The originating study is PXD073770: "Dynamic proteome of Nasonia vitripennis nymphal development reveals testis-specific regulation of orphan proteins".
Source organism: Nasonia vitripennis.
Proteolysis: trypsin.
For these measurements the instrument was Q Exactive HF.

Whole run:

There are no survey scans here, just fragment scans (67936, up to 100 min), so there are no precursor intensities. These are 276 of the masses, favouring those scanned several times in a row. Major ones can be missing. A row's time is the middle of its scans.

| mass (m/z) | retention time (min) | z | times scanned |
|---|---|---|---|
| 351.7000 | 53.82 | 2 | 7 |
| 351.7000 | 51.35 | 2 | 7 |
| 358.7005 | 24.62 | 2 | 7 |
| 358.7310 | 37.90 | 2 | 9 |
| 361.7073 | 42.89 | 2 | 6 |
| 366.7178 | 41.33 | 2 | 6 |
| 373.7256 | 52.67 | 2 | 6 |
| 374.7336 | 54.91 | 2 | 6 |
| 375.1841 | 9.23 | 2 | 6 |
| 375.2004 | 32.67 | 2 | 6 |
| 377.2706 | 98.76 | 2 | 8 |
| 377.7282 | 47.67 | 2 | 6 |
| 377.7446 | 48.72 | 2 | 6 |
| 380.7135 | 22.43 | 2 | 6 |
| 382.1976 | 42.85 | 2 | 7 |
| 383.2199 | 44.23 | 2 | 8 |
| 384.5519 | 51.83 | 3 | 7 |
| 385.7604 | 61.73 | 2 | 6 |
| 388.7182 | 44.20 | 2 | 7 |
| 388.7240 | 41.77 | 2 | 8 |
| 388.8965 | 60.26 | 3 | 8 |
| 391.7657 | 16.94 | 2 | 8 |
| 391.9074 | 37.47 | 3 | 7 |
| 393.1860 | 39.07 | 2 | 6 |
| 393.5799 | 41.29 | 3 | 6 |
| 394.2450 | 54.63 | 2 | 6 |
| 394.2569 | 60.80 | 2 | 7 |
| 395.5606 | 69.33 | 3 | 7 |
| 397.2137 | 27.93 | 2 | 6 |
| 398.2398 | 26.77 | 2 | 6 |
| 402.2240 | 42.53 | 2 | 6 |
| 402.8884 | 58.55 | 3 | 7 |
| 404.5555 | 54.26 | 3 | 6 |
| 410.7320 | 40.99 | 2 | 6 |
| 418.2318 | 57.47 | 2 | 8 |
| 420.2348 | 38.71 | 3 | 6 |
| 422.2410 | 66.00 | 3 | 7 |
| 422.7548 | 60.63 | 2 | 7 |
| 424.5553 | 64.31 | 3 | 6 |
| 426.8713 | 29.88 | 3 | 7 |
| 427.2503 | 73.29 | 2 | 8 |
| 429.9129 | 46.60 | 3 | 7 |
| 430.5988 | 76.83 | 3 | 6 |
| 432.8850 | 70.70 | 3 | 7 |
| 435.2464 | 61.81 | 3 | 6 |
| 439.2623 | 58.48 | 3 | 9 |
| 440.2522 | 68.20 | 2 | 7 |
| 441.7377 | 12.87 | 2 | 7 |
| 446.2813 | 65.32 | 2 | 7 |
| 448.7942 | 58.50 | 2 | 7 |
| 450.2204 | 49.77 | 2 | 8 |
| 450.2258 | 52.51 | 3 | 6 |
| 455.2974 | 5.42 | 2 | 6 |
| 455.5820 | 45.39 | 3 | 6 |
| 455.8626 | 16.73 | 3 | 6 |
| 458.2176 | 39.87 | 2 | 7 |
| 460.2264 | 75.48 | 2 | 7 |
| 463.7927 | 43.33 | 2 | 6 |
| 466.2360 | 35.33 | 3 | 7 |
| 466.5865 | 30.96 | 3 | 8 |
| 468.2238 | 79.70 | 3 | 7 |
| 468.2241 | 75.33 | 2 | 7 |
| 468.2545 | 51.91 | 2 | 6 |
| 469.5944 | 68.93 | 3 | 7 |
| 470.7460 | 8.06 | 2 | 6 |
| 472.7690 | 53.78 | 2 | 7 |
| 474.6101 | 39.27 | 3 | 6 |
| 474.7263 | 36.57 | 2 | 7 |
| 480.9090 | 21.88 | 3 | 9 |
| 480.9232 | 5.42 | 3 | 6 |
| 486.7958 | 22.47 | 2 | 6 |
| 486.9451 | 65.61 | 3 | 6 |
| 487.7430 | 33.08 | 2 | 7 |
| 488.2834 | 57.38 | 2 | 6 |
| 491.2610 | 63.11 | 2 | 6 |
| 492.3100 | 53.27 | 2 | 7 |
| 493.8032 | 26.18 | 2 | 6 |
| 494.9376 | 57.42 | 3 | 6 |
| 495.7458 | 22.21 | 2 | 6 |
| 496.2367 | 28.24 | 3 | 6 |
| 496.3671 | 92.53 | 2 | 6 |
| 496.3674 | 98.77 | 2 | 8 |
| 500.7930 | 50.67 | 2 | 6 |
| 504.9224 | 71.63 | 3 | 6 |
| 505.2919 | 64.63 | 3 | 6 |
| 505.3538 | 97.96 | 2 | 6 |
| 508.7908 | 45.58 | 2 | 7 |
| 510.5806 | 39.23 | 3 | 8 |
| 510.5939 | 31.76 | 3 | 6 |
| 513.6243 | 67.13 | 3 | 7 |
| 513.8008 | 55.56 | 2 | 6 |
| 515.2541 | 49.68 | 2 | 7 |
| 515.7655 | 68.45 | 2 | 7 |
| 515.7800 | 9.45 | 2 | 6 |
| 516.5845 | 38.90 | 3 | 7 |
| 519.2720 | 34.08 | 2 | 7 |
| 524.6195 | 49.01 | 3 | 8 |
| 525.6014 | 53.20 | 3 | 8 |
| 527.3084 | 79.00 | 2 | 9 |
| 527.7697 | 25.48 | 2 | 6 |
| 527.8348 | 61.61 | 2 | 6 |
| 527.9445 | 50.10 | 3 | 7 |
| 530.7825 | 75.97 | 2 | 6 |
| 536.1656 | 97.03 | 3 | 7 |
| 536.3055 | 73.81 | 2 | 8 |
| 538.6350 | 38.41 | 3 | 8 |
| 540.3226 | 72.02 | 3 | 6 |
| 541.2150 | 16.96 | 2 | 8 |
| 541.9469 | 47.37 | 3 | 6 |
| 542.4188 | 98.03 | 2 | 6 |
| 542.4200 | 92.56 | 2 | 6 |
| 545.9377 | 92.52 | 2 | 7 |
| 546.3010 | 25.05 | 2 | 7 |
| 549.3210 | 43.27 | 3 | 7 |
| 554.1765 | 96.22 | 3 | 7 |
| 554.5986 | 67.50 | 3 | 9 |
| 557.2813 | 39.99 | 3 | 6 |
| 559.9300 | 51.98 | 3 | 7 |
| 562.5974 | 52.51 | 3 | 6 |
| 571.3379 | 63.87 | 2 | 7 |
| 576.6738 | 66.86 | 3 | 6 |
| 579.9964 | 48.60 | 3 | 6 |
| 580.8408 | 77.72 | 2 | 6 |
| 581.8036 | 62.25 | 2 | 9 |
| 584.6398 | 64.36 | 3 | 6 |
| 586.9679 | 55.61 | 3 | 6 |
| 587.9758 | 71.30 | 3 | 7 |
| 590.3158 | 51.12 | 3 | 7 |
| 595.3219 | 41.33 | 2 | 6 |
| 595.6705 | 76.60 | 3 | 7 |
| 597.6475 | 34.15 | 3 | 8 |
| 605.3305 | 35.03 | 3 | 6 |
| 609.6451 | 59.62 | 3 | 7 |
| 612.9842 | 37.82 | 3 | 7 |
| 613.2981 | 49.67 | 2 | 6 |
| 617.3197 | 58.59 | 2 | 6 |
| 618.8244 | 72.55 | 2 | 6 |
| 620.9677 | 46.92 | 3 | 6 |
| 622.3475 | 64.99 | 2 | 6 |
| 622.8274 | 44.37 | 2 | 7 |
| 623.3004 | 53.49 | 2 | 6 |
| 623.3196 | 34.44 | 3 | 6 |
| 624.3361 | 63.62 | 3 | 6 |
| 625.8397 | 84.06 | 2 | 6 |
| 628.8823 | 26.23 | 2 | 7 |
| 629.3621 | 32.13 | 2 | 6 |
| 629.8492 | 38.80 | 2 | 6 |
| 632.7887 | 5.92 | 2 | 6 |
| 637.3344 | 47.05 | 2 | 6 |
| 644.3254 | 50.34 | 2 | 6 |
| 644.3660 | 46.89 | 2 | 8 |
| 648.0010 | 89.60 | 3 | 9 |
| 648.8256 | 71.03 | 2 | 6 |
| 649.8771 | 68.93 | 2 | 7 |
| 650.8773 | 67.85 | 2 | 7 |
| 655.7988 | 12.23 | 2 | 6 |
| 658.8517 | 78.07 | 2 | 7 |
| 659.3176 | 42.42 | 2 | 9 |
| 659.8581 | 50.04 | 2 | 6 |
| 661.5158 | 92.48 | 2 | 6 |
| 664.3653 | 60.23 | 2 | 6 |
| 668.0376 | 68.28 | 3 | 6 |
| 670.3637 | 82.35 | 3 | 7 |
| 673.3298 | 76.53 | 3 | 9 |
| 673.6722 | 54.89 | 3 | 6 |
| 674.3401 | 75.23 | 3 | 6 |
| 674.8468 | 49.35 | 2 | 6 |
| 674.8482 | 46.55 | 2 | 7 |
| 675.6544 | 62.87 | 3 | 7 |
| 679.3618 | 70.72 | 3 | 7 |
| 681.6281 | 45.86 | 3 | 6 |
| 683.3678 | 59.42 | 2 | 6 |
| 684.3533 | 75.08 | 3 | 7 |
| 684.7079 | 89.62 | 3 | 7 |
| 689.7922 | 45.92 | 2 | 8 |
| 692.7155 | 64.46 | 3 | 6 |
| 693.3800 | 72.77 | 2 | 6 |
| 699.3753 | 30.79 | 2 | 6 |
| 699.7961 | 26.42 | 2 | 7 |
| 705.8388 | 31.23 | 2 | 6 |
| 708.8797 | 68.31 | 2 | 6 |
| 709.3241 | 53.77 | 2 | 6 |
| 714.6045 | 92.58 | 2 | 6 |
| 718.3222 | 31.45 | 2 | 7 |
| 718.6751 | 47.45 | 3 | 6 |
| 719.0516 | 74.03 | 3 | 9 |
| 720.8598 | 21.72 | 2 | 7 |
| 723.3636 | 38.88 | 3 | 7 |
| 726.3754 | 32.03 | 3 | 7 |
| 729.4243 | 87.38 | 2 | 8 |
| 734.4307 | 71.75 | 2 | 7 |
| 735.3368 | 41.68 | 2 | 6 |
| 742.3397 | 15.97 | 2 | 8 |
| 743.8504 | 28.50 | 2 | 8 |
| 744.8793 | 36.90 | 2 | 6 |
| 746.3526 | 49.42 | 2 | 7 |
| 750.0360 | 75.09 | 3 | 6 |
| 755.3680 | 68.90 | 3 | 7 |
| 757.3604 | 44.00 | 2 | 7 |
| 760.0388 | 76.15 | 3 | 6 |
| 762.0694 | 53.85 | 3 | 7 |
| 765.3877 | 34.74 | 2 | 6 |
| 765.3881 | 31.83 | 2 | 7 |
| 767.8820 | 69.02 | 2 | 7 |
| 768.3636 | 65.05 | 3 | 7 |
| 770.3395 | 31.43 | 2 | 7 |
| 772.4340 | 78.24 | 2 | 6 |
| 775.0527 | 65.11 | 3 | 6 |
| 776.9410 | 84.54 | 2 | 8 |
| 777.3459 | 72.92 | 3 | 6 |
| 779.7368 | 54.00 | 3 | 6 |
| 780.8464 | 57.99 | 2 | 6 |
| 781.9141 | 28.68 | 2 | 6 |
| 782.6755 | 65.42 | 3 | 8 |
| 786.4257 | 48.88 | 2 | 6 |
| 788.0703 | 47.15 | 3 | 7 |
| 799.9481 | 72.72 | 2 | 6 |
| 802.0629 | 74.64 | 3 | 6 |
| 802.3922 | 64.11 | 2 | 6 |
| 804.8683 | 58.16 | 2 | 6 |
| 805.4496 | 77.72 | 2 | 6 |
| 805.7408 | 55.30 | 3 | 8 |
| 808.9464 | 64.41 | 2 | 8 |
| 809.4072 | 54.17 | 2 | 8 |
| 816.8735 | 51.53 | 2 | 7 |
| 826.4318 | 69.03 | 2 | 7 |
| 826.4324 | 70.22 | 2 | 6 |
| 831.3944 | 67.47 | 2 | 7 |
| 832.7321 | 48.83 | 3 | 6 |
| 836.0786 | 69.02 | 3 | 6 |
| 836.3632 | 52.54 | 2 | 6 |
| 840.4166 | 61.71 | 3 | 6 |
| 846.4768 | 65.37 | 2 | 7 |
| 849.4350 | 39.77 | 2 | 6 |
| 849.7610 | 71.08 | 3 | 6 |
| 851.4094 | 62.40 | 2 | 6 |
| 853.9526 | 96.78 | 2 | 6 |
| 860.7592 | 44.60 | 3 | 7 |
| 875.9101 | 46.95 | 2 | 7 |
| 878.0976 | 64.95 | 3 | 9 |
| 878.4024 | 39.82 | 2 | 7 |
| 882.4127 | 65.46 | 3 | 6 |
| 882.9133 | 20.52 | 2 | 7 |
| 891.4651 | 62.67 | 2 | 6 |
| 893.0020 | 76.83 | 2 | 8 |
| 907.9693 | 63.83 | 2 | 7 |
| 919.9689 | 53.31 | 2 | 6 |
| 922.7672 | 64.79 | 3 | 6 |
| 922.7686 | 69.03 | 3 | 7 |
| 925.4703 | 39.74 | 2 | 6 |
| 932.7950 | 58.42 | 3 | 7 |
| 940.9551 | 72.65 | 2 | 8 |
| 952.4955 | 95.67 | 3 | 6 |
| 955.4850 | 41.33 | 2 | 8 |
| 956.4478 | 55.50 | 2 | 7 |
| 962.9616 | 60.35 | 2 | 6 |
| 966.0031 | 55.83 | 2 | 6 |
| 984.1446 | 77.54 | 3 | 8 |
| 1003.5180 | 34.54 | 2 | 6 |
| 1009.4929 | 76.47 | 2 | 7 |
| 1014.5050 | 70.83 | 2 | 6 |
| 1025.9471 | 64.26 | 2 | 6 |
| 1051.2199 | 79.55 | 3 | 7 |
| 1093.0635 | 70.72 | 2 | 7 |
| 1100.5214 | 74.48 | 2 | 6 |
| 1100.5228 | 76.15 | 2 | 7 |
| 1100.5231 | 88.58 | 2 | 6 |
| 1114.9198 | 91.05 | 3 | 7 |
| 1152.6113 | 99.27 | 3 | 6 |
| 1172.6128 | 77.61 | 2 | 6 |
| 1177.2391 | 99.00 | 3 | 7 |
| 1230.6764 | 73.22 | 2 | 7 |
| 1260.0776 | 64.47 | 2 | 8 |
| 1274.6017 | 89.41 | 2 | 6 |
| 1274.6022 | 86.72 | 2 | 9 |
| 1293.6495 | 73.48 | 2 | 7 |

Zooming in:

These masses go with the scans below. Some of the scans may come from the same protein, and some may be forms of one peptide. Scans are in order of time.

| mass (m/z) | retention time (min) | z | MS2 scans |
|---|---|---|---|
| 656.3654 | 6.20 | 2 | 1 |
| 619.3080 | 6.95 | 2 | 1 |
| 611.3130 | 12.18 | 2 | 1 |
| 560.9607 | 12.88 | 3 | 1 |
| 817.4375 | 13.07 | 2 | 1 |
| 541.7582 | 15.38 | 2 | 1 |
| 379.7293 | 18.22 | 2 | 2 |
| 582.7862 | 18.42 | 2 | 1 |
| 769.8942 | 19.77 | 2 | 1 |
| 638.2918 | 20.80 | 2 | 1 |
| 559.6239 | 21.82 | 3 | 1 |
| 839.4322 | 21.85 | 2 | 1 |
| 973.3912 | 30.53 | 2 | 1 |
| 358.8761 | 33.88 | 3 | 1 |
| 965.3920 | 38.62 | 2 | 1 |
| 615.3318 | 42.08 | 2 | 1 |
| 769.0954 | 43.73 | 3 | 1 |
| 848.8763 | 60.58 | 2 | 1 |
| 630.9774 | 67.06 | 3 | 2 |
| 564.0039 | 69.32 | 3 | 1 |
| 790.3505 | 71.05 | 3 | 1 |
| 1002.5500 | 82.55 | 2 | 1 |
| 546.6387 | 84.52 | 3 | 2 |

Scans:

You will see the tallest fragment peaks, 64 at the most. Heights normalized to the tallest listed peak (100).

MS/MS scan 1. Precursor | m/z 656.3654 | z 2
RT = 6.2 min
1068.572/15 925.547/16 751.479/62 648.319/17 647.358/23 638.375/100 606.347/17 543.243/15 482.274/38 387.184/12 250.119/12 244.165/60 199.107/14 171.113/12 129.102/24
Candidates, best first:
1. TPSTSSPPGKKPK: highly likely
Fragment assignments:
244.165  y2 +PK
751.479  y7
925.547  y9 +SS
199.107  b2 +TP
387.184  b4 +ST
1068.572  b11
129.102  y1-H2O
543.243  b6-H2O
171.113  a2
647.358  parent-H2O 2+

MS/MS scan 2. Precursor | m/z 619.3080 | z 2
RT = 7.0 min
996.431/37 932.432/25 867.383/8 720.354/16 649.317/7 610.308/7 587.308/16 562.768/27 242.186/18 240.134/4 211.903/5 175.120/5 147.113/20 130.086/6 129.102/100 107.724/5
Candidates, best first:
1. LKEM(ox)AANSTEK: almost certain
Fragment assignments:
147.113  y1 +K
649.317  y6
720.354  y7 +A
867.383  y8 +M(ox)
996.431  y9 +E
562.768  y10 2+ +K
242.186  b2 +LK
129.102  y1-H2O
130.086  y1-NH3
932.432  y9-CH4SO
587.308  parent-CH4SO 2+
610.308  parent-H2O 2+

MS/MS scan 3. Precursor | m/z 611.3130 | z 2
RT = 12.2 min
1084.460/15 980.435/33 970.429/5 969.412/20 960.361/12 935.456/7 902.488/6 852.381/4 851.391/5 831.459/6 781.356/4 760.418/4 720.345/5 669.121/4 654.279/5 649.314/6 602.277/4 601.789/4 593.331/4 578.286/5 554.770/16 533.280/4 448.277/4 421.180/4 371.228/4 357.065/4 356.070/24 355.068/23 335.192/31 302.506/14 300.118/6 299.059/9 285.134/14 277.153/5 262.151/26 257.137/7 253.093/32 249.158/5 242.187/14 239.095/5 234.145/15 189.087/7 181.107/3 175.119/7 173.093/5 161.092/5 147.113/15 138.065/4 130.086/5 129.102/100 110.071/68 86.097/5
Compared with scan 2, this peptide measures about 15.99 Da lighter. The peaks in common include scan 2's b2, y1, y6 and y7. Shifted by that mass, divided by the ion's charge: scan 2's y8 to 851.391, y9 to 980.435, y10 2+ to 554.770.
Candidates, best first:
1. LKEMAANSTEK: almost certain
Fragment assignments:
147.113  y1 +K
649.314  y6
720.345  y7 +A
851.391  y8 +M
980.435  y9 +E
554.770  y10 2+ +K
242.187  b2 +LK
371.228  b3 +E
129.102  y1-H2O
130.086  y1-NH3
86.097  imm(L/I)

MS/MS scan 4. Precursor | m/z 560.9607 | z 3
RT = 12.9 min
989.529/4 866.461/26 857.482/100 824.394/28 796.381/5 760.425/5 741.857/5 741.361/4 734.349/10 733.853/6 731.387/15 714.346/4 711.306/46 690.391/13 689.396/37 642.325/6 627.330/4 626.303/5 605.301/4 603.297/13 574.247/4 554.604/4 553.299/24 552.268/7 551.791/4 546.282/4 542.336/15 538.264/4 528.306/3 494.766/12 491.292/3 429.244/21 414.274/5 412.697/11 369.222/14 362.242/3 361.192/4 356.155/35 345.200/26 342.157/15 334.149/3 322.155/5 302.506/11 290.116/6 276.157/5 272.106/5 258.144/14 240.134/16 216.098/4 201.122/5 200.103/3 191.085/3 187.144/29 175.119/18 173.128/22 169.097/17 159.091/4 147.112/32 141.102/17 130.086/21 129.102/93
Candidates, best first:
1. KDGGESHIPAPTSTKR: highly likely
Fragment assignments:
175.119  y1 +R
491.292  y4 +STK
689.396  y6 +PT
345.200  y6 2+
760.425  y7 +A
857.482  y8 +P
429.244  y8 2+
574.247  b6
711.306  b7 +H
356.155  b7 2+
824.394  b8 +I
412.697  b8 2+

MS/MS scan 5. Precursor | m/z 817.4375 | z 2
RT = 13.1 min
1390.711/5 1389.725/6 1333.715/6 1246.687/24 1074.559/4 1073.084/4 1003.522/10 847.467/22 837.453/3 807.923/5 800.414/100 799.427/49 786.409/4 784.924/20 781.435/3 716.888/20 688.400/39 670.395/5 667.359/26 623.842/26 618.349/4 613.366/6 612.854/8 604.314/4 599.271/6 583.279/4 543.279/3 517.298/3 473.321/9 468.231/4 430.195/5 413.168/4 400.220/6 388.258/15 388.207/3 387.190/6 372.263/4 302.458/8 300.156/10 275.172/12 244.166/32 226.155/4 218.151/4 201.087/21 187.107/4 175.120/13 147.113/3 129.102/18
Candidates, best first:
1. AEVSPSSKPYSQKPK picked at isotope +1: almost certain
Fragment assignments:
147.113  y1 +K
244.166  y2 +P
372.263  y3 +K
847.467  y7
1246.687  y11
623.842  y11 2+
1333.715  y12 +S
667.359  y12 2+
716.888  y13 2+ +V
201.087  b2 +AE
300.156  b3 +V
387.190  b4 +S
786.409  b8
1389.725  b13
129.102  y1-H2O
226.155  y2-H2O
807.923  parent-H2O 2+
400.220  int PSSK
604.314  int PYSQK

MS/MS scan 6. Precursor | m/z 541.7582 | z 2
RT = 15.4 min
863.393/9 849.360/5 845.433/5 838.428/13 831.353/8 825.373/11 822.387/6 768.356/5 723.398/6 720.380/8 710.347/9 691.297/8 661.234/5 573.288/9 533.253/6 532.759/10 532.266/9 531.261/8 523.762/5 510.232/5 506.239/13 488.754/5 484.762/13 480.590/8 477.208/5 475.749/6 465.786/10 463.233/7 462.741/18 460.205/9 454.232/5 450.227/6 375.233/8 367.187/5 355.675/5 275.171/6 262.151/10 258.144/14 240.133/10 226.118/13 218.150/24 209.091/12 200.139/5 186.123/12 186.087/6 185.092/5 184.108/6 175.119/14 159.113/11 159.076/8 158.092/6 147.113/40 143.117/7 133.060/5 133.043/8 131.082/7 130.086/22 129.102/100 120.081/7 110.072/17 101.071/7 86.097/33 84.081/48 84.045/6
Candidates, best first:
1. KEGESDVYR: about even
2. EKDASANYGK: less likely
The evidence is split between these peptides.
Fragment assignments (top candidate):
175.119  y1 +R
768.356  y6
825.373  y7 +G
258.144  b2 +KE
158.092  y1-NH3
240.133  b2-H2O
532.759  parent-H2O 2+
533.253  parent-NH3 2+
84.045  imm(E-H2O)
84.081  imm(K-NH3)

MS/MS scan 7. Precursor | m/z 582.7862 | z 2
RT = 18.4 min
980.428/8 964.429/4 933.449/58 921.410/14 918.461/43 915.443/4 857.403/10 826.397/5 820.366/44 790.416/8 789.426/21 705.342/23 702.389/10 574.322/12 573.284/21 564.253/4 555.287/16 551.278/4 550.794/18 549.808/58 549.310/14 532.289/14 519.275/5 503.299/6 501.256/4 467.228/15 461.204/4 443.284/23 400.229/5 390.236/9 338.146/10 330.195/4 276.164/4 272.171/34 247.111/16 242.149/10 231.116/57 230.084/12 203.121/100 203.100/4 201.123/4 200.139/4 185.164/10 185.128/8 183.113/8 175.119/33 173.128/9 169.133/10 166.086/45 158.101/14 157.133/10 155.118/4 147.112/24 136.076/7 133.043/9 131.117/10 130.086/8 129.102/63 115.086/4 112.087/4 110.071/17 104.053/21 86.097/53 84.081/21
Candidates, best first:
1. VM(ox)ESQASLQR: highly likely
Fragment assignments:
175.119  y1 +R
503.299  y4 +SLQ
574.322  y5 +A
702.389  y6 +Q
789.426  y7 +S
918.461  y8 +E
247.111  b2 +VM(ox)
183.113  b2-CH4SO
86.097  imm(L/I)
104.053  imm(M)
112.087  imm(R-NH3)
Probable co-eluting peptide: MVIDGEEKDK, 2+, precursor 582.28. Ions: y1 147.112, b2 231.116, y3 390.236, y4 519.275, y6 705.342, y7 820.366, y8 933.449

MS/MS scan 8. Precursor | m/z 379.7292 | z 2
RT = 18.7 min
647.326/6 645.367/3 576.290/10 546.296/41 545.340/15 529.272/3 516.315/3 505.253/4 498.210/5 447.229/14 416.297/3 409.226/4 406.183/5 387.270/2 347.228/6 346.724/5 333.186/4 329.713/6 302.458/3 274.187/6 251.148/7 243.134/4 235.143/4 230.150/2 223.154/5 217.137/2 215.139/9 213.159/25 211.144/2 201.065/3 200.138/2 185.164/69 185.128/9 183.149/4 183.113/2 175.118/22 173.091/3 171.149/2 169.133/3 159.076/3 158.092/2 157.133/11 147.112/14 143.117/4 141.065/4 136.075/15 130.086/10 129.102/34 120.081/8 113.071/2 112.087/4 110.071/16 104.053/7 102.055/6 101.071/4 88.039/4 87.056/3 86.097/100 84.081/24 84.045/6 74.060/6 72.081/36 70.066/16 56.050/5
Candidates, best first:
1. LVVNGTR: highly likely
Fragment assignments:
175.118  y1 +R
333.186  y3 +GT
447.229  y4 +N
546.296  y5 +V
645.367  y6 +V
213.159  b2 +LV
158.092  y1-NH3
529.272  y5-NH3
185.164  a2
141.065  int GT-H2O
159.076  int GT
72.081  imm(V)
74.060  imm(T)
86.097  imm(L/I)
87.056  imm(N)
112.087  imm(R-NH3)

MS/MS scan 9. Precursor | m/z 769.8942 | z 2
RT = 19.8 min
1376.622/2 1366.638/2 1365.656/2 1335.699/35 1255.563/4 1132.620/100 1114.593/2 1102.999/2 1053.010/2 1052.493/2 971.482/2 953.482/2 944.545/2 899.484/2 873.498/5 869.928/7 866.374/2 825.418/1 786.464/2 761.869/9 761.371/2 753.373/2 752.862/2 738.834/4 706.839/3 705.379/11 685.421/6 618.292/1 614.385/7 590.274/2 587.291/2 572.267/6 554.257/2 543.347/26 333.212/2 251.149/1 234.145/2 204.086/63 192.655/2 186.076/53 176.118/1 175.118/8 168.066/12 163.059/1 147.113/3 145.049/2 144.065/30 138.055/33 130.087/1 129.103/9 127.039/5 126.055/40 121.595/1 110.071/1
Candidates, best first:
1. TSASTAAPIVSK and O-linked sugar of composition HexNAc2 (+406.159 Da), position not fixed by the fragments: highly likely
Fragment assignments:
147.113  y1 +K
234.145  y2 +S
333.212  y3 +V
543.347  y5 +PI
614.385  y6 +A
685.421  y7 +A
786.464  y8 +T
873.498  y9 +S
944.545  y10 +A
590.274  b7
899.484  b10 +PIV
129.103  y1-H2O
130.087  y1-NH3
572.267  b7-H2O
138.055  ox HexNAc fragment
144.065  ox HexNAc fragment
168.066  ox HexNAc-2H2O
186.076  ox HexNAc-H2O
204.086  ox HexNAc
1132.620  Y0
1335.699  Y1

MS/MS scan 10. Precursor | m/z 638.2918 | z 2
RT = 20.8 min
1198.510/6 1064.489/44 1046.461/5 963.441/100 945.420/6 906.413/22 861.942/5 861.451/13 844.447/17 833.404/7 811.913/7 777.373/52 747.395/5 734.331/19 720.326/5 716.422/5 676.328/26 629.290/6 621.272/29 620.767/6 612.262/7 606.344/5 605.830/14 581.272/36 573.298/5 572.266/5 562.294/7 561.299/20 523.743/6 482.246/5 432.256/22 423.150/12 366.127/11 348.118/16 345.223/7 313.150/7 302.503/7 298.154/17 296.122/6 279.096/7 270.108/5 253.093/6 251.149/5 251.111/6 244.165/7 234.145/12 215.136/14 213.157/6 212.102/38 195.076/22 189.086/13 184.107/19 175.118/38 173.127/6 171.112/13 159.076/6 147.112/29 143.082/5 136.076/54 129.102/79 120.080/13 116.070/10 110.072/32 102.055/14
Candidates, best first:
1. NPTGETDESGLR: almost certain
Fragment assignments:
175.118  y1 +R
345.223  y3 +GL
432.256  y4 +S
561.299  y5 +E
676.328  y6 +D
777.373  y7 +T
906.413  y8 +E
963.441  y9 +G
1064.489  y10 +T
581.272  y11 2+ +P
212.102  b2 +NP
313.150  b3 +T
945.420  y9-H2O
1046.461  y10-H2O
523.743  y10-H2O 2+
572.266  y11-H2O 2+
195.076  b2-NH3
296.122  b3-NH3
184.107  a2
629.290  parent-H2O 2+
159.076  int TG
171.112  int GL
102.055  imm(E)

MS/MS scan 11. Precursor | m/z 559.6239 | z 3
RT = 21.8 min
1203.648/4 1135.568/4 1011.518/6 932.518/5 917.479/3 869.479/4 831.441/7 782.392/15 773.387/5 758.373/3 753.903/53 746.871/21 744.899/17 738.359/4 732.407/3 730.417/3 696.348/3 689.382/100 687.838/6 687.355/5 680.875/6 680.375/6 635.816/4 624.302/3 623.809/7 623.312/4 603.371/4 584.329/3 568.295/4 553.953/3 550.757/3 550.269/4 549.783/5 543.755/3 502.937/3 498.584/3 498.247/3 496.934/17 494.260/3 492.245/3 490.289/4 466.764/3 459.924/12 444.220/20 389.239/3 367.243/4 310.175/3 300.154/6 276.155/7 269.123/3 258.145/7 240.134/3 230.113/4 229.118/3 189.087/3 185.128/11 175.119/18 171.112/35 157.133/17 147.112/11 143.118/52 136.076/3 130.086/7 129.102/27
Candidates, best first:
1. LATQQHEHELTIEK: almost certain
Fragment assignments:
147.112  y1 +K
276.155  y2 +E
389.239  y3 +I
490.289  y4 +T
603.371  y5 +L
732.407  y6 +E
869.479  y7 +H
1135.568  y9 +HE
568.295  y9 2+
696.348  y11 2+ +QQ
746.871  y12 2+ +T
498.247  y12 3+
782.392  y13 2+ +A
185.128  b2 +LA
129.102  y1-H2O
130.086  y1-NH3
258.145  y2-H2O
623.312  y10-H2O 2+
623.809  y10-NH3 2+
687.838  y11-NH3 2+
738.359  y12-NH3 2+
773.387  y13-H2O 2+
635.816  b11-H2O 2+
157.133  a2
553.953  parent-NH3 3+
498.584  y12 3+ M+1

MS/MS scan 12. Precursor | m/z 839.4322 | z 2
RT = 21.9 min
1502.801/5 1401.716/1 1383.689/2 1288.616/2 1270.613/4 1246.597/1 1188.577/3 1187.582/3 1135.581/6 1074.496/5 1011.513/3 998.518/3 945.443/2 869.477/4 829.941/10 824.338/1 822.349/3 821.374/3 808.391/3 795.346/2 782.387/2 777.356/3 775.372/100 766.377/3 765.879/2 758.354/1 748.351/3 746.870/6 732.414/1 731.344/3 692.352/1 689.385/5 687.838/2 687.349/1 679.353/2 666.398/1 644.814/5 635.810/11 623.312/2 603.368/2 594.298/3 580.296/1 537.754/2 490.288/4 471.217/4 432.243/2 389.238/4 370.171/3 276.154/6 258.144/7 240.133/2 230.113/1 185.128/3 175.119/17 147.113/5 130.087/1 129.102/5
Candidates, best first:
1. LATQQHEHELTIEK picked at isotope +1: almost certain
Fragment assignments:
147.113  y1 +K
276.154  y2 +E
389.238  y3 +I
490.288  y4 +T
603.368  y5 +L
732.414  y6 +E
869.477  y7 +H
998.518  y8 +E
1135.581  y9 +H
746.870  y12 2+ +TQQ
782.387  y13 2+ +A
185.128  b2 +LA
679.353  b6
808.391  b7 +E
945.443  b8 +H
1074.496  b9 +E
537.754  b9 2+
1187.582  b10 +L
594.298  b10 2+
1288.616  b11 +T
644.814  b11 2+
1401.716  b12 +I
765.879  b13 2+ +E
129.102  y1-H2O
130.087  y1-NH3
258.144  y2-H2O
1246.597  y10-NH3
623.312  y10-H2O 2+
687.349  y11-H2O 2+
687.838  y11-NH3 2+
1270.613  b11-H2O
635.810  b11-H2O 2+
1383.689  b12-H2O
692.352  b12-H2O 2+
829.941  parent-H2O 2+
230.113  int TQ
766.377  b13 2+ M+1
1188.577  b10 M+1

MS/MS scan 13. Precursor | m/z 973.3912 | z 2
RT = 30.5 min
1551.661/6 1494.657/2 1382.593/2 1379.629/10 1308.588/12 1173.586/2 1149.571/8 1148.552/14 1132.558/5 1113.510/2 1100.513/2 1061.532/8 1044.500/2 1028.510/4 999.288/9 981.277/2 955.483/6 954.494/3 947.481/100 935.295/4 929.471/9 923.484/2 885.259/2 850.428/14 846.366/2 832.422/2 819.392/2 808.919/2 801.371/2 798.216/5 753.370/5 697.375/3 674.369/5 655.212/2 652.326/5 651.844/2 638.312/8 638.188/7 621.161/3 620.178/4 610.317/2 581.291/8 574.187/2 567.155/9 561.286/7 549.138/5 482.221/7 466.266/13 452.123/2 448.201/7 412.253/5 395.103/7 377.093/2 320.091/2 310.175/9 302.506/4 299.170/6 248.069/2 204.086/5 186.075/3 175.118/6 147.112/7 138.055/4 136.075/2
Candidates, best first:
1. C(cam)SM(ox)GDAC(cam)SNPPTADGVYK: almost certain
Fragment assignments:
147.112  y1 +K
310.175  y2 +Y
466.266  y4 +GV
581.291  y5 +D
652.326  y6 +A
753.370  y7 +T
850.428  y8 +P
947.481  y9 +P
1061.532  y10 +N
1148.552  y11 +S
1308.588  y12 +C(cam)
1379.629  y13 +A
1494.657  y14 +D
1551.661  y15 +G
248.069  b2 +C(cam)S
395.103  b3 +M(ox)
452.123  b4 +G
567.155  b5 +D
638.188  b6 +A
798.216  b7 +C(cam)
885.259  b8 +S
999.288  b9 +N
832.422  y8-H2O
929.471  y9-H2O
1044.500  y10-NH3
377.093  b3-H2O
549.138  b5-H2O
574.187  b6-CH4SO
620.178  b6-H2O
935.295  b9-CH4SO
981.277  b9-H2O
320.091  int M(ox)GD
482.221  int PPTAD
136.075  imm(Y)

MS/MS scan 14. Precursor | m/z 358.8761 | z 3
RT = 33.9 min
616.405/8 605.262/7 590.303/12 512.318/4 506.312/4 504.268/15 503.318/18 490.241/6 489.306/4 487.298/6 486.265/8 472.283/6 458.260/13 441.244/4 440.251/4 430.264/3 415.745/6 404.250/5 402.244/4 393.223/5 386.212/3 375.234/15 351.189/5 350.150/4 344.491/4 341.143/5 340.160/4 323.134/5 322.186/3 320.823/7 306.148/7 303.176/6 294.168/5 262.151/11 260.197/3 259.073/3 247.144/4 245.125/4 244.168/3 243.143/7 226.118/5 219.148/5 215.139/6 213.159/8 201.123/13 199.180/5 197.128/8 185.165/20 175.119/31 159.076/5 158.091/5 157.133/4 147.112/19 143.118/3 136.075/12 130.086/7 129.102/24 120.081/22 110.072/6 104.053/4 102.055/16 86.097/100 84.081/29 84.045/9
Candidates, best first:
1. KSEILELSR: almost certain
Fragment assignments:
175.119  y1 +R
262.151  y2 +S
375.234  y3 +L
458.260  b4
158.091  y1-NH3
245.125  y2-NH3
486.265  y4-H2O
440.251  b4-H2O
430.264  a4
84.045  imm(E-H2O)
84.081  imm(K-NH3)
86.097  imm(L/I)
102.055  imm(E)

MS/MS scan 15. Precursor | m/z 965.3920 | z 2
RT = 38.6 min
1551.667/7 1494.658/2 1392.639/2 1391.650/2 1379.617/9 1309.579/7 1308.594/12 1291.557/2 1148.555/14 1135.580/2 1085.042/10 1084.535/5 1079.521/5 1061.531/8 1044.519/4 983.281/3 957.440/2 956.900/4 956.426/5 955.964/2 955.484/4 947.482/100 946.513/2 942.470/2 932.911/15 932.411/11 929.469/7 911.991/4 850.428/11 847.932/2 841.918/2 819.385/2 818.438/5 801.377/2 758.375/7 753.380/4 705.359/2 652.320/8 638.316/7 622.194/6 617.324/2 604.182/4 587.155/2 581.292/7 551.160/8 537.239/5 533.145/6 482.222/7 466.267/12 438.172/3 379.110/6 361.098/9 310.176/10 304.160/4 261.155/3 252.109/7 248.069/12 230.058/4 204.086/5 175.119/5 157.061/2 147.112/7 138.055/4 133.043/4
Against scan 13, this peptide measures about 16.00 Da lighter. Shared peaks include scan 13's y8, y9, y10, y11, y12, y13, y14 and y15. Moved by the same mass: that scan's b3 to 379.110, b5 to 551.160, b6 to 622.194.
Candidates, best first:
1. C(cam)SMGDAC(cam)SNPPTADGVYK: almost certain
Fragment assignments:
147.112  y1 +K
310.176  y2 +Y
466.267  y4 +GV
581.292  y5 +D
652.320  y6 +A
753.380  y7 +T
850.428  y8 +P
947.482  y9 +P
1061.531  y10 +N
1148.555  y11 +S
1308.594  y12 +C(cam)
1379.617  y13 +A
1494.658  y14 +D
1551.667  y15 +G
248.069  b2 +C(cam)S
379.110  b3 +M
551.160  b5 +GD
622.194  b6 +A
929.469  y9-H2O
1291.557  y12-NH3
230.058  b2-H2O
361.098  b3-H2O
533.145  b5-H2O
604.182  b6-H2O
133.043  a1
482.222  int PPTAD

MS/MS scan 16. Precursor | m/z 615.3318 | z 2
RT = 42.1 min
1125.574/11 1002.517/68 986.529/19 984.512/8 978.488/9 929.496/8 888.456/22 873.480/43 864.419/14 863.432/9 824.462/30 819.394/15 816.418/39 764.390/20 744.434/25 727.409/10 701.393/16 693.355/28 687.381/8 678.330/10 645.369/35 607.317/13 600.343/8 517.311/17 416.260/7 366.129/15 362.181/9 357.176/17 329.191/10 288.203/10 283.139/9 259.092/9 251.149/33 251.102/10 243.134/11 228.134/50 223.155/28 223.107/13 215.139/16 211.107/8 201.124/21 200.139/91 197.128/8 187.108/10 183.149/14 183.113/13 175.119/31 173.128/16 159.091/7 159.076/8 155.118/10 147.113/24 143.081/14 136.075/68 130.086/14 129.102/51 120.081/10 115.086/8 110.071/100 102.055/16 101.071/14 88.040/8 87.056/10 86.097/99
Candidates, best first:
1. NLEEVQTQLR: almost certain
Fragment assignments:
175.119  y1 +R
288.203  y2 +L
416.260  y3 +Q
517.311  y4 +T
645.369  y5 +Q
744.434  y6 +V
873.480  y7 +E
1002.517  y8 +E
228.134  b2 +NL
357.176  b3 +E
727.409  y6-NH3
984.512  y8-H2O
211.107  b2-NH3
87.056  a1
200.139  a2
86.097  imm(L/I)
101.071  imm(Q)
102.055  imm(E)

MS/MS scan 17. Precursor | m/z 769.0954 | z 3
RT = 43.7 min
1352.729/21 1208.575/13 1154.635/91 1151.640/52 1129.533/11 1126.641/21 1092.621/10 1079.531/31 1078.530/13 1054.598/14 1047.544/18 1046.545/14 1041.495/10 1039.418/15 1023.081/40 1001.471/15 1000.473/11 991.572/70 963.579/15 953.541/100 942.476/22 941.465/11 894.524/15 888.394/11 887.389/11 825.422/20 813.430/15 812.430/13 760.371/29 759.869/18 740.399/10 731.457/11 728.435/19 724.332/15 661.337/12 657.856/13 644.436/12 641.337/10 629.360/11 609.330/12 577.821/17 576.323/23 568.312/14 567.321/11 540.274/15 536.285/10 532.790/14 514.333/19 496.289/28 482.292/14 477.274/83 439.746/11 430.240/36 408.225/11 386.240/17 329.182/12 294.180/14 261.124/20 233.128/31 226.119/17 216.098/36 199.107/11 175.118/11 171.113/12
Candidates, best first:
1. YPPVRPAPIYPTPQVDKPAAK: almost certain
Fragment assignments:
386.240  y4
514.333  y5 +K
629.360  y6 +D
728.435  y7 +V
953.541  y9 +PQ
477.274  y9 2+
1054.598  y10 +T
1151.640  y11 +P
576.323  y11 2+
657.856  y12 2+ +Y
1023.081  y19 2+
261.124  b2 +YP
439.746  b8 2+
991.572  b9 +I
496.289  b9 2+
1154.635  b10 +Y
577.821  b10 2+
1352.729  b12 +PT
567.321  y11-H2O 2+
233.128  a2
963.579  a9
1126.641  a10
171.113  int PT-CO
199.107  int PT
226.119  int PQ
568.312  int PQVDK
Probable co-eluting peptide: TNLEHEYIQNFK, 2+, precursor 768.38. Ions: b2 216.098, y2 294.180, b3 329.182, y3 408.225, y4 536.285, y6 812.430, b7 887.389, b8 1000.473, y8 1078.530

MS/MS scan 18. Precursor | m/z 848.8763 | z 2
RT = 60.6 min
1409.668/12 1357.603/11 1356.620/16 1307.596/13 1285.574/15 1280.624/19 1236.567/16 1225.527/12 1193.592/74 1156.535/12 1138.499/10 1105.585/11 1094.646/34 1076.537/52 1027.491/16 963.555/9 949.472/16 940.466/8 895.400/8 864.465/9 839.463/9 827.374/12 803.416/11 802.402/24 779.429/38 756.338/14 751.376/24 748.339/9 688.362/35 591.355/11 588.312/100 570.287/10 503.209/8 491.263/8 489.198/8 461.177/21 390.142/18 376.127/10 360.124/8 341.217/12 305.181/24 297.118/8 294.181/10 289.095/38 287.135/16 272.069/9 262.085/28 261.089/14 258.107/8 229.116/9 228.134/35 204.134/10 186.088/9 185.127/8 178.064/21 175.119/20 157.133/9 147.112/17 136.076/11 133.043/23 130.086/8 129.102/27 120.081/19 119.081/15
Candidates, best first:
1. TC(cam)QAC(cam)PDIYPWTGK: almost certain
Fragment assignments:
147.112  y1 +K
204.134  y2 +G
305.181  y3 +T
491.263  y4 +W
588.312  y5 +P
751.376  y6 +Y
864.465  y7 +I
1076.537  y9 +PD
1236.567  y10 +C(cam)
1307.596  y11 +A
262.085  b2 +TC(cam)
390.142  b3 +Q
461.177  b4 +A
129.102  y1-H2O
130.086  y1-NH3
133.043  imm(C(cam))
136.076  imm(Y)
Probable co-eluting peptide: INLAEESLAWEHER, 2+, precursor 848.92. Ions: y1 175.119, b2 228.134, b3 341.217, y5 756.338, y6 827.374, y7 940.466, y8 1027.491, y9 1156.535, y10 1285.574, y11 1356.620

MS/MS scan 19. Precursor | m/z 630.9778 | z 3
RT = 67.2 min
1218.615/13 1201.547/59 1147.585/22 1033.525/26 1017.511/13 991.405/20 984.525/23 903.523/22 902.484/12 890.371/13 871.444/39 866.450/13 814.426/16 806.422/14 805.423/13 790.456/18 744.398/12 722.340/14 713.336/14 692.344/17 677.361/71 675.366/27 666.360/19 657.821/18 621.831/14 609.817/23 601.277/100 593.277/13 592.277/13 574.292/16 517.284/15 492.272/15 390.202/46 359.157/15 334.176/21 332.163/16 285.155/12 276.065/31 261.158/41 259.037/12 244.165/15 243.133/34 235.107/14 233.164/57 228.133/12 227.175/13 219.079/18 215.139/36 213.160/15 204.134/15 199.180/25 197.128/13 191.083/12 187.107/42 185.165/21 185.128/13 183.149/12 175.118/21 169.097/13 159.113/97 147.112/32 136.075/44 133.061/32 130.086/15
Candidates, best first:
1. DC(cam)QGVIAYIGHPSFAAGK: almost certain
Fragment assignments:
147.112  y1 +K
204.134  y2 +G
677.361  y7
814.426  y8 +H
871.444  y9 +G
984.525  y10 +I
1147.585  y11 +Y
574.292  y11 2+
1218.615  y12 +A
609.817  y12 2+
666.360  y13 2+ +I
744.398  y15 2+ +GV
276.065  b2 +DC(cam)
130.086  y1-NH3
187.107  y2-NH3
890.371  b8-NH3
285.155  int QGV
334.176  int YIG
136.075  imm(Y)

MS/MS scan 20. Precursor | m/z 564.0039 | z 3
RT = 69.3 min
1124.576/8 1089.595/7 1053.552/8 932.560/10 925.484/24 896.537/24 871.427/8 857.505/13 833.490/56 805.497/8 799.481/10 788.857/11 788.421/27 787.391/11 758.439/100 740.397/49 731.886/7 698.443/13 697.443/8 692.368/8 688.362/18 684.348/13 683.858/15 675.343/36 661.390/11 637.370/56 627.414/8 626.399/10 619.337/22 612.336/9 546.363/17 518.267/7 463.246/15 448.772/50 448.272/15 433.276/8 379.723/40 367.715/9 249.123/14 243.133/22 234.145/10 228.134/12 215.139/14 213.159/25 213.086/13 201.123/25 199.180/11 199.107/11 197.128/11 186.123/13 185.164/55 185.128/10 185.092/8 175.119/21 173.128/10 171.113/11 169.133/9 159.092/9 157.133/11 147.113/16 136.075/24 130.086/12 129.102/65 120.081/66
Candidates, best first:
1. KLTFFPVVPDLTGKK: almost certain
Fragment assignments:
147.113  y1 +K
433.276  y4 +TGK
546.363  y5 +L
661.390  y6 +D
758.439  y7 +P
379.723  y7 2+
857.505  y8 +V
637.370  b5
367.715  b6 2+ +P
833.490  b7 +V
932.560  b8 +V
129.102  y1-H2O
130.086  y1-NH3
805.497  a7
612.336  int PDLTGK
120.081  imm(F)

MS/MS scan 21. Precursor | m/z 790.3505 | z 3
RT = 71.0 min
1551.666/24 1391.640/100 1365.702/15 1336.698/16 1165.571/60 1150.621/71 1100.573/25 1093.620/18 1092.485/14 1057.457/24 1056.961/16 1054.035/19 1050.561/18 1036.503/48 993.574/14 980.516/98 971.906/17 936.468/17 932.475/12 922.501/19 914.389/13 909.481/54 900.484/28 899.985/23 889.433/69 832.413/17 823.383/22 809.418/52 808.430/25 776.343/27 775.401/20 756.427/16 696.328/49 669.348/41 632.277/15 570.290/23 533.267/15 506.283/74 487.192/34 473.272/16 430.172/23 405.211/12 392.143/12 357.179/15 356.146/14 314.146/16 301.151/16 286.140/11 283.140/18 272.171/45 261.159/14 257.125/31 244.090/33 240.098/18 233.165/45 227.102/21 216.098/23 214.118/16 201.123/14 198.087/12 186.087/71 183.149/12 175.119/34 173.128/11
Candidates, best first:
1. NAAGLDFEC(cam)PEEFGYYPHPR: almost certain
Fragment assignments:
175.119  y1 +R
272.171  y2 +P
506.283  y4 +PH
669.348  y5 +Y
832.413  y6 +Y
889.433  y7 +G
1036.503  y8 +F
1391.640  y11 +PEE
696.328  y11 2+
1551.666  y12 +C(cam)
776.343  y12 2+
914.389  y14 2+ +FE
971.906  y15 2+ +D
1056.961  y17 2+ +GL
1092.485  y18 2+ +A
186.087  b2 +NA
257.125  b3 +A
314.146  b4 +G
240.098  b3-NH3
1057.457  b10-H2O
227.102  int PE
286.140  int GLD
356.146  int PEE
357.179  int AGLD
392.143  int DFE
Probable co-eluting peptide: NEWGIATSNSVFVR, 2+, precursor 790.40. Ions: b3 430.172, b4 487.192, y7 808.430, y8 909.481, y9 980.516, y11 1150.621, y12 1336.698

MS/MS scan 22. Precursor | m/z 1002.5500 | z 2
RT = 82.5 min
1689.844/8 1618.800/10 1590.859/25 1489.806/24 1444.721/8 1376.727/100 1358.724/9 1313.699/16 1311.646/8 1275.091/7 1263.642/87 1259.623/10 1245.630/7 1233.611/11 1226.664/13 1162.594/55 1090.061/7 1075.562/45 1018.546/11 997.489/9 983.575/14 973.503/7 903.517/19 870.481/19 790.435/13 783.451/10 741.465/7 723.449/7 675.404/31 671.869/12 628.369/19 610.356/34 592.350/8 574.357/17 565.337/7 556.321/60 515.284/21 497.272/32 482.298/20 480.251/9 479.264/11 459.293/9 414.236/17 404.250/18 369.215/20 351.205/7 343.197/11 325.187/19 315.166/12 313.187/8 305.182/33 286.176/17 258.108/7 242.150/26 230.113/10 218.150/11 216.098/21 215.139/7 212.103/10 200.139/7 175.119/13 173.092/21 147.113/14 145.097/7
Candidates, best first:
1. TALQTILTSGDLDTGLVSAK: almost certain
Fragment assignments:
147.113  y1 +K
218.150  y2 +A
305.182  y3 +S
404.250  y4 +V
574.357  y6 +GL
675.404  y7 +T
790.435  y8 +D
903.517  y9 +L
1018.546  y10 +D
1075.562  y11 +G
1162.594  y12 +S
1263.642  y13 +T
1376.727  y14 +L
1489.806  y15 +I
1590.859  y16 +T
173.092  b2 +TA
286.176  b3 +L
414.236  b4 +Q
515.284  b5 +T
628.369  b6 +I
200.139  y2-H2O
1245.630  y13-H2O
1358.724  y14-H2O
497.272  b5-H2O
610.356  b6-H2O
145.097  a2
212.103  int QT-H2O
215.139  int TI
230.113  int QT
242.150  int LQ
313.187  int ALQ
325.187  int LQT-H2O
343.197  int LQT

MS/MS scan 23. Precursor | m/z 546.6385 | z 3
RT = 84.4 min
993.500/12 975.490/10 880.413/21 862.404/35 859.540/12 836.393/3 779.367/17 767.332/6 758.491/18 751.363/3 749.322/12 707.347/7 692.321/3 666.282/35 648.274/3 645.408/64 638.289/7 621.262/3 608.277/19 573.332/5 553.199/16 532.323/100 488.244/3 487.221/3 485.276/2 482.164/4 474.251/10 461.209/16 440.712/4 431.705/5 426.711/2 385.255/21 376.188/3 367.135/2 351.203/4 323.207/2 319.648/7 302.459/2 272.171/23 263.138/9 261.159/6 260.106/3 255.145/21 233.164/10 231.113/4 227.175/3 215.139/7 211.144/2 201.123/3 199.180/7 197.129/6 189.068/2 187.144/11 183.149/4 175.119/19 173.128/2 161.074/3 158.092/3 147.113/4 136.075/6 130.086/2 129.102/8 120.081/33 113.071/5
Candidates, best first:
1. GGDHDAILTLLFIPR: almost certain
Fragment assignments:
175.119  y1 +R
272.171  y2 +P
385.255  y3 +I
532.323  y4 +F
645.408  y5 +L
323.207  y5 2+
758.491  y6 +L
859.540  y7 +T
367.135  b4
482.164  b5 +D
553.199  b6 +A
666.282  b7 +I
779.367  b8 +L
880.413  b9 +T
440.712  b9 2+
993.500  b10 +L
158.092  y1-NH3
255.145  y2-NH3
648.274  b7-H2O
862.404  b9-H2O
431.705  b9-H2O 2+
975.490  b10-H2O
488.244  b10-H2O 2+
638.289  a7
183.149  int IP-CO
187.144  int LT-CO
197.129  int LT-H2O
199.180  int IL-CO
211.144  int IP
215.139  int LT
227.175  int IL
233.164  int LF-CO
261.159  int LF
120.081  imm(F)

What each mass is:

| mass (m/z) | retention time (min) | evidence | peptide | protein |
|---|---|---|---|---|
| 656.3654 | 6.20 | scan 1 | TPSTSSPPGKKPK | Dynactin subunit 1 (A0A7M7QIN3) |
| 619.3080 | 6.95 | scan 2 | LKEM(ox)AANSTEK | Dynactin subunit 1 (A0A7M7QIN3) |
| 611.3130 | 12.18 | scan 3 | LKEMAANSTEK | Dynactin subunit 1 (A0A7M7QIN3) |
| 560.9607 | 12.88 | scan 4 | KDGGESHIPAPTSTKR | Dynactin subunit 1 (A0A7M7QIN3) |
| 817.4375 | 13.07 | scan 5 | AEVSPSSKPYSQKPK picked at isotope +1 | Chitin-binding type-2 domain-containing protein (A0A7M7HI83) |
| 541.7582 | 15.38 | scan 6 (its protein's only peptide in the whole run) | KEGESDVYR (uncertain) | Bee-milk protein (A0A7M7G4X8), if the peptide is right (rests on one peptide) |
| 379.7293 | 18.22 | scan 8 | LVVNGTR | Dynactin subunit 1 (A0A7M7QIN3) |
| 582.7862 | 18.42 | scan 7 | VM(ox)ESQASLQR | Dynactin subunit 1 (A0A7M7QIN3) |
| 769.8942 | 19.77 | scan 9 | TSASTAAPIVSK, carrying O-linked sugar of composition HexNAc2 (+406.159 Da) at an undetermined site | Chitin-binding type-2 domain-containing protein (A0A7M7HI83) |
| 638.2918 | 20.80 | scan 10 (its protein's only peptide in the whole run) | NPTGETDESGLR | GTP-binding protein Di-Ras2 (A0A7M7HB38) (rests on one peptide) |
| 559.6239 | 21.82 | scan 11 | LATQQHEHELTIEK | Dynactin subunit 1 (A0A7M7QIN3) |
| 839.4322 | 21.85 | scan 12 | LATQQHEHELTIEK picked at isotope +1 | Dynactin subunit 1 (A0A7M7QIN3) |
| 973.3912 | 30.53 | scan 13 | C(cam)SM(ox)GDAC(cam)SNPPTADGVYK | Chitin-binding type-2 domain-containing protein (A0A7M7HI83) |
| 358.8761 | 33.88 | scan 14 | KSEILELSR | Dynactin subunit 1 (A0A7M7QIN3) |
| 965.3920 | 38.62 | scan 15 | C(cam)SMGDAC(cam)SNPPTADGVYK | Chitin-binding type-2 domain-containing protein (A0A7M7HI83) |
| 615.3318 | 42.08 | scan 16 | NLEEVQTQLR | Dynactin subunit 1 (A0A7M7QIN3) |
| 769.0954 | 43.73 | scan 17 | YPPVRPAPIYPTPQVDKPAAK | Chitin-binding type-2 domain-containing protein (A0A7M7HI83) |
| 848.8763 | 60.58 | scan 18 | TC(cam)QAC(cam)PDIYPWTGK | Chitin-binding type-2 domain-containing protein (A0A7M7HI83) |
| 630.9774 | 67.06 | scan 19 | DC(cam)QGVIAYIGHPSFAAGK | Dynactin subunit 1 (A0A7M7QIN3) |
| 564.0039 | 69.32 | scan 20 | KLTFFPVVPDLTGKK | Dynactin subunit 1 (A0A7M7QIN3) |
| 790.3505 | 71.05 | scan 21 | NAAGLDFEC(cam)PEEFGYYPHPR | Chitin-binding type-2 domain-containing protein (A0A7M7HI83) |
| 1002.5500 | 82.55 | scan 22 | TALQTILTSGDLDTGLVSAK | Dynactin subunit 1 (A0A7M7QIN3) |
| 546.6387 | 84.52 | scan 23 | GGDHDAILTLLFIPR | Dynactin subunit 1 (A0A7M7QIN3) |

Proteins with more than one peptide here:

- Scans 1, 2, 3, 4, 7, 8, 11, 12, 14, 16, 19, 20, 22 and 23: 12 peptides of Dynactin subunit 1 (A0A7M7QIN3). These scans cover residues 15-32, 180-195, 202-214, 308-317, 446-454, 653-667, 799-805, 902-932, 1045-1058, 1062-1071 and 1206-1220 of its 1329 residues.
- Scans 5, 9, 13, 15, 17, 18 and 21: 6 peptides of Chitin-binding type-2 domain-containing protein (A0A7M7HI83). These scans cover residues 34-53, 258-269, 323-337, 463-483, 693-710 and 815-828 of its 844 residues.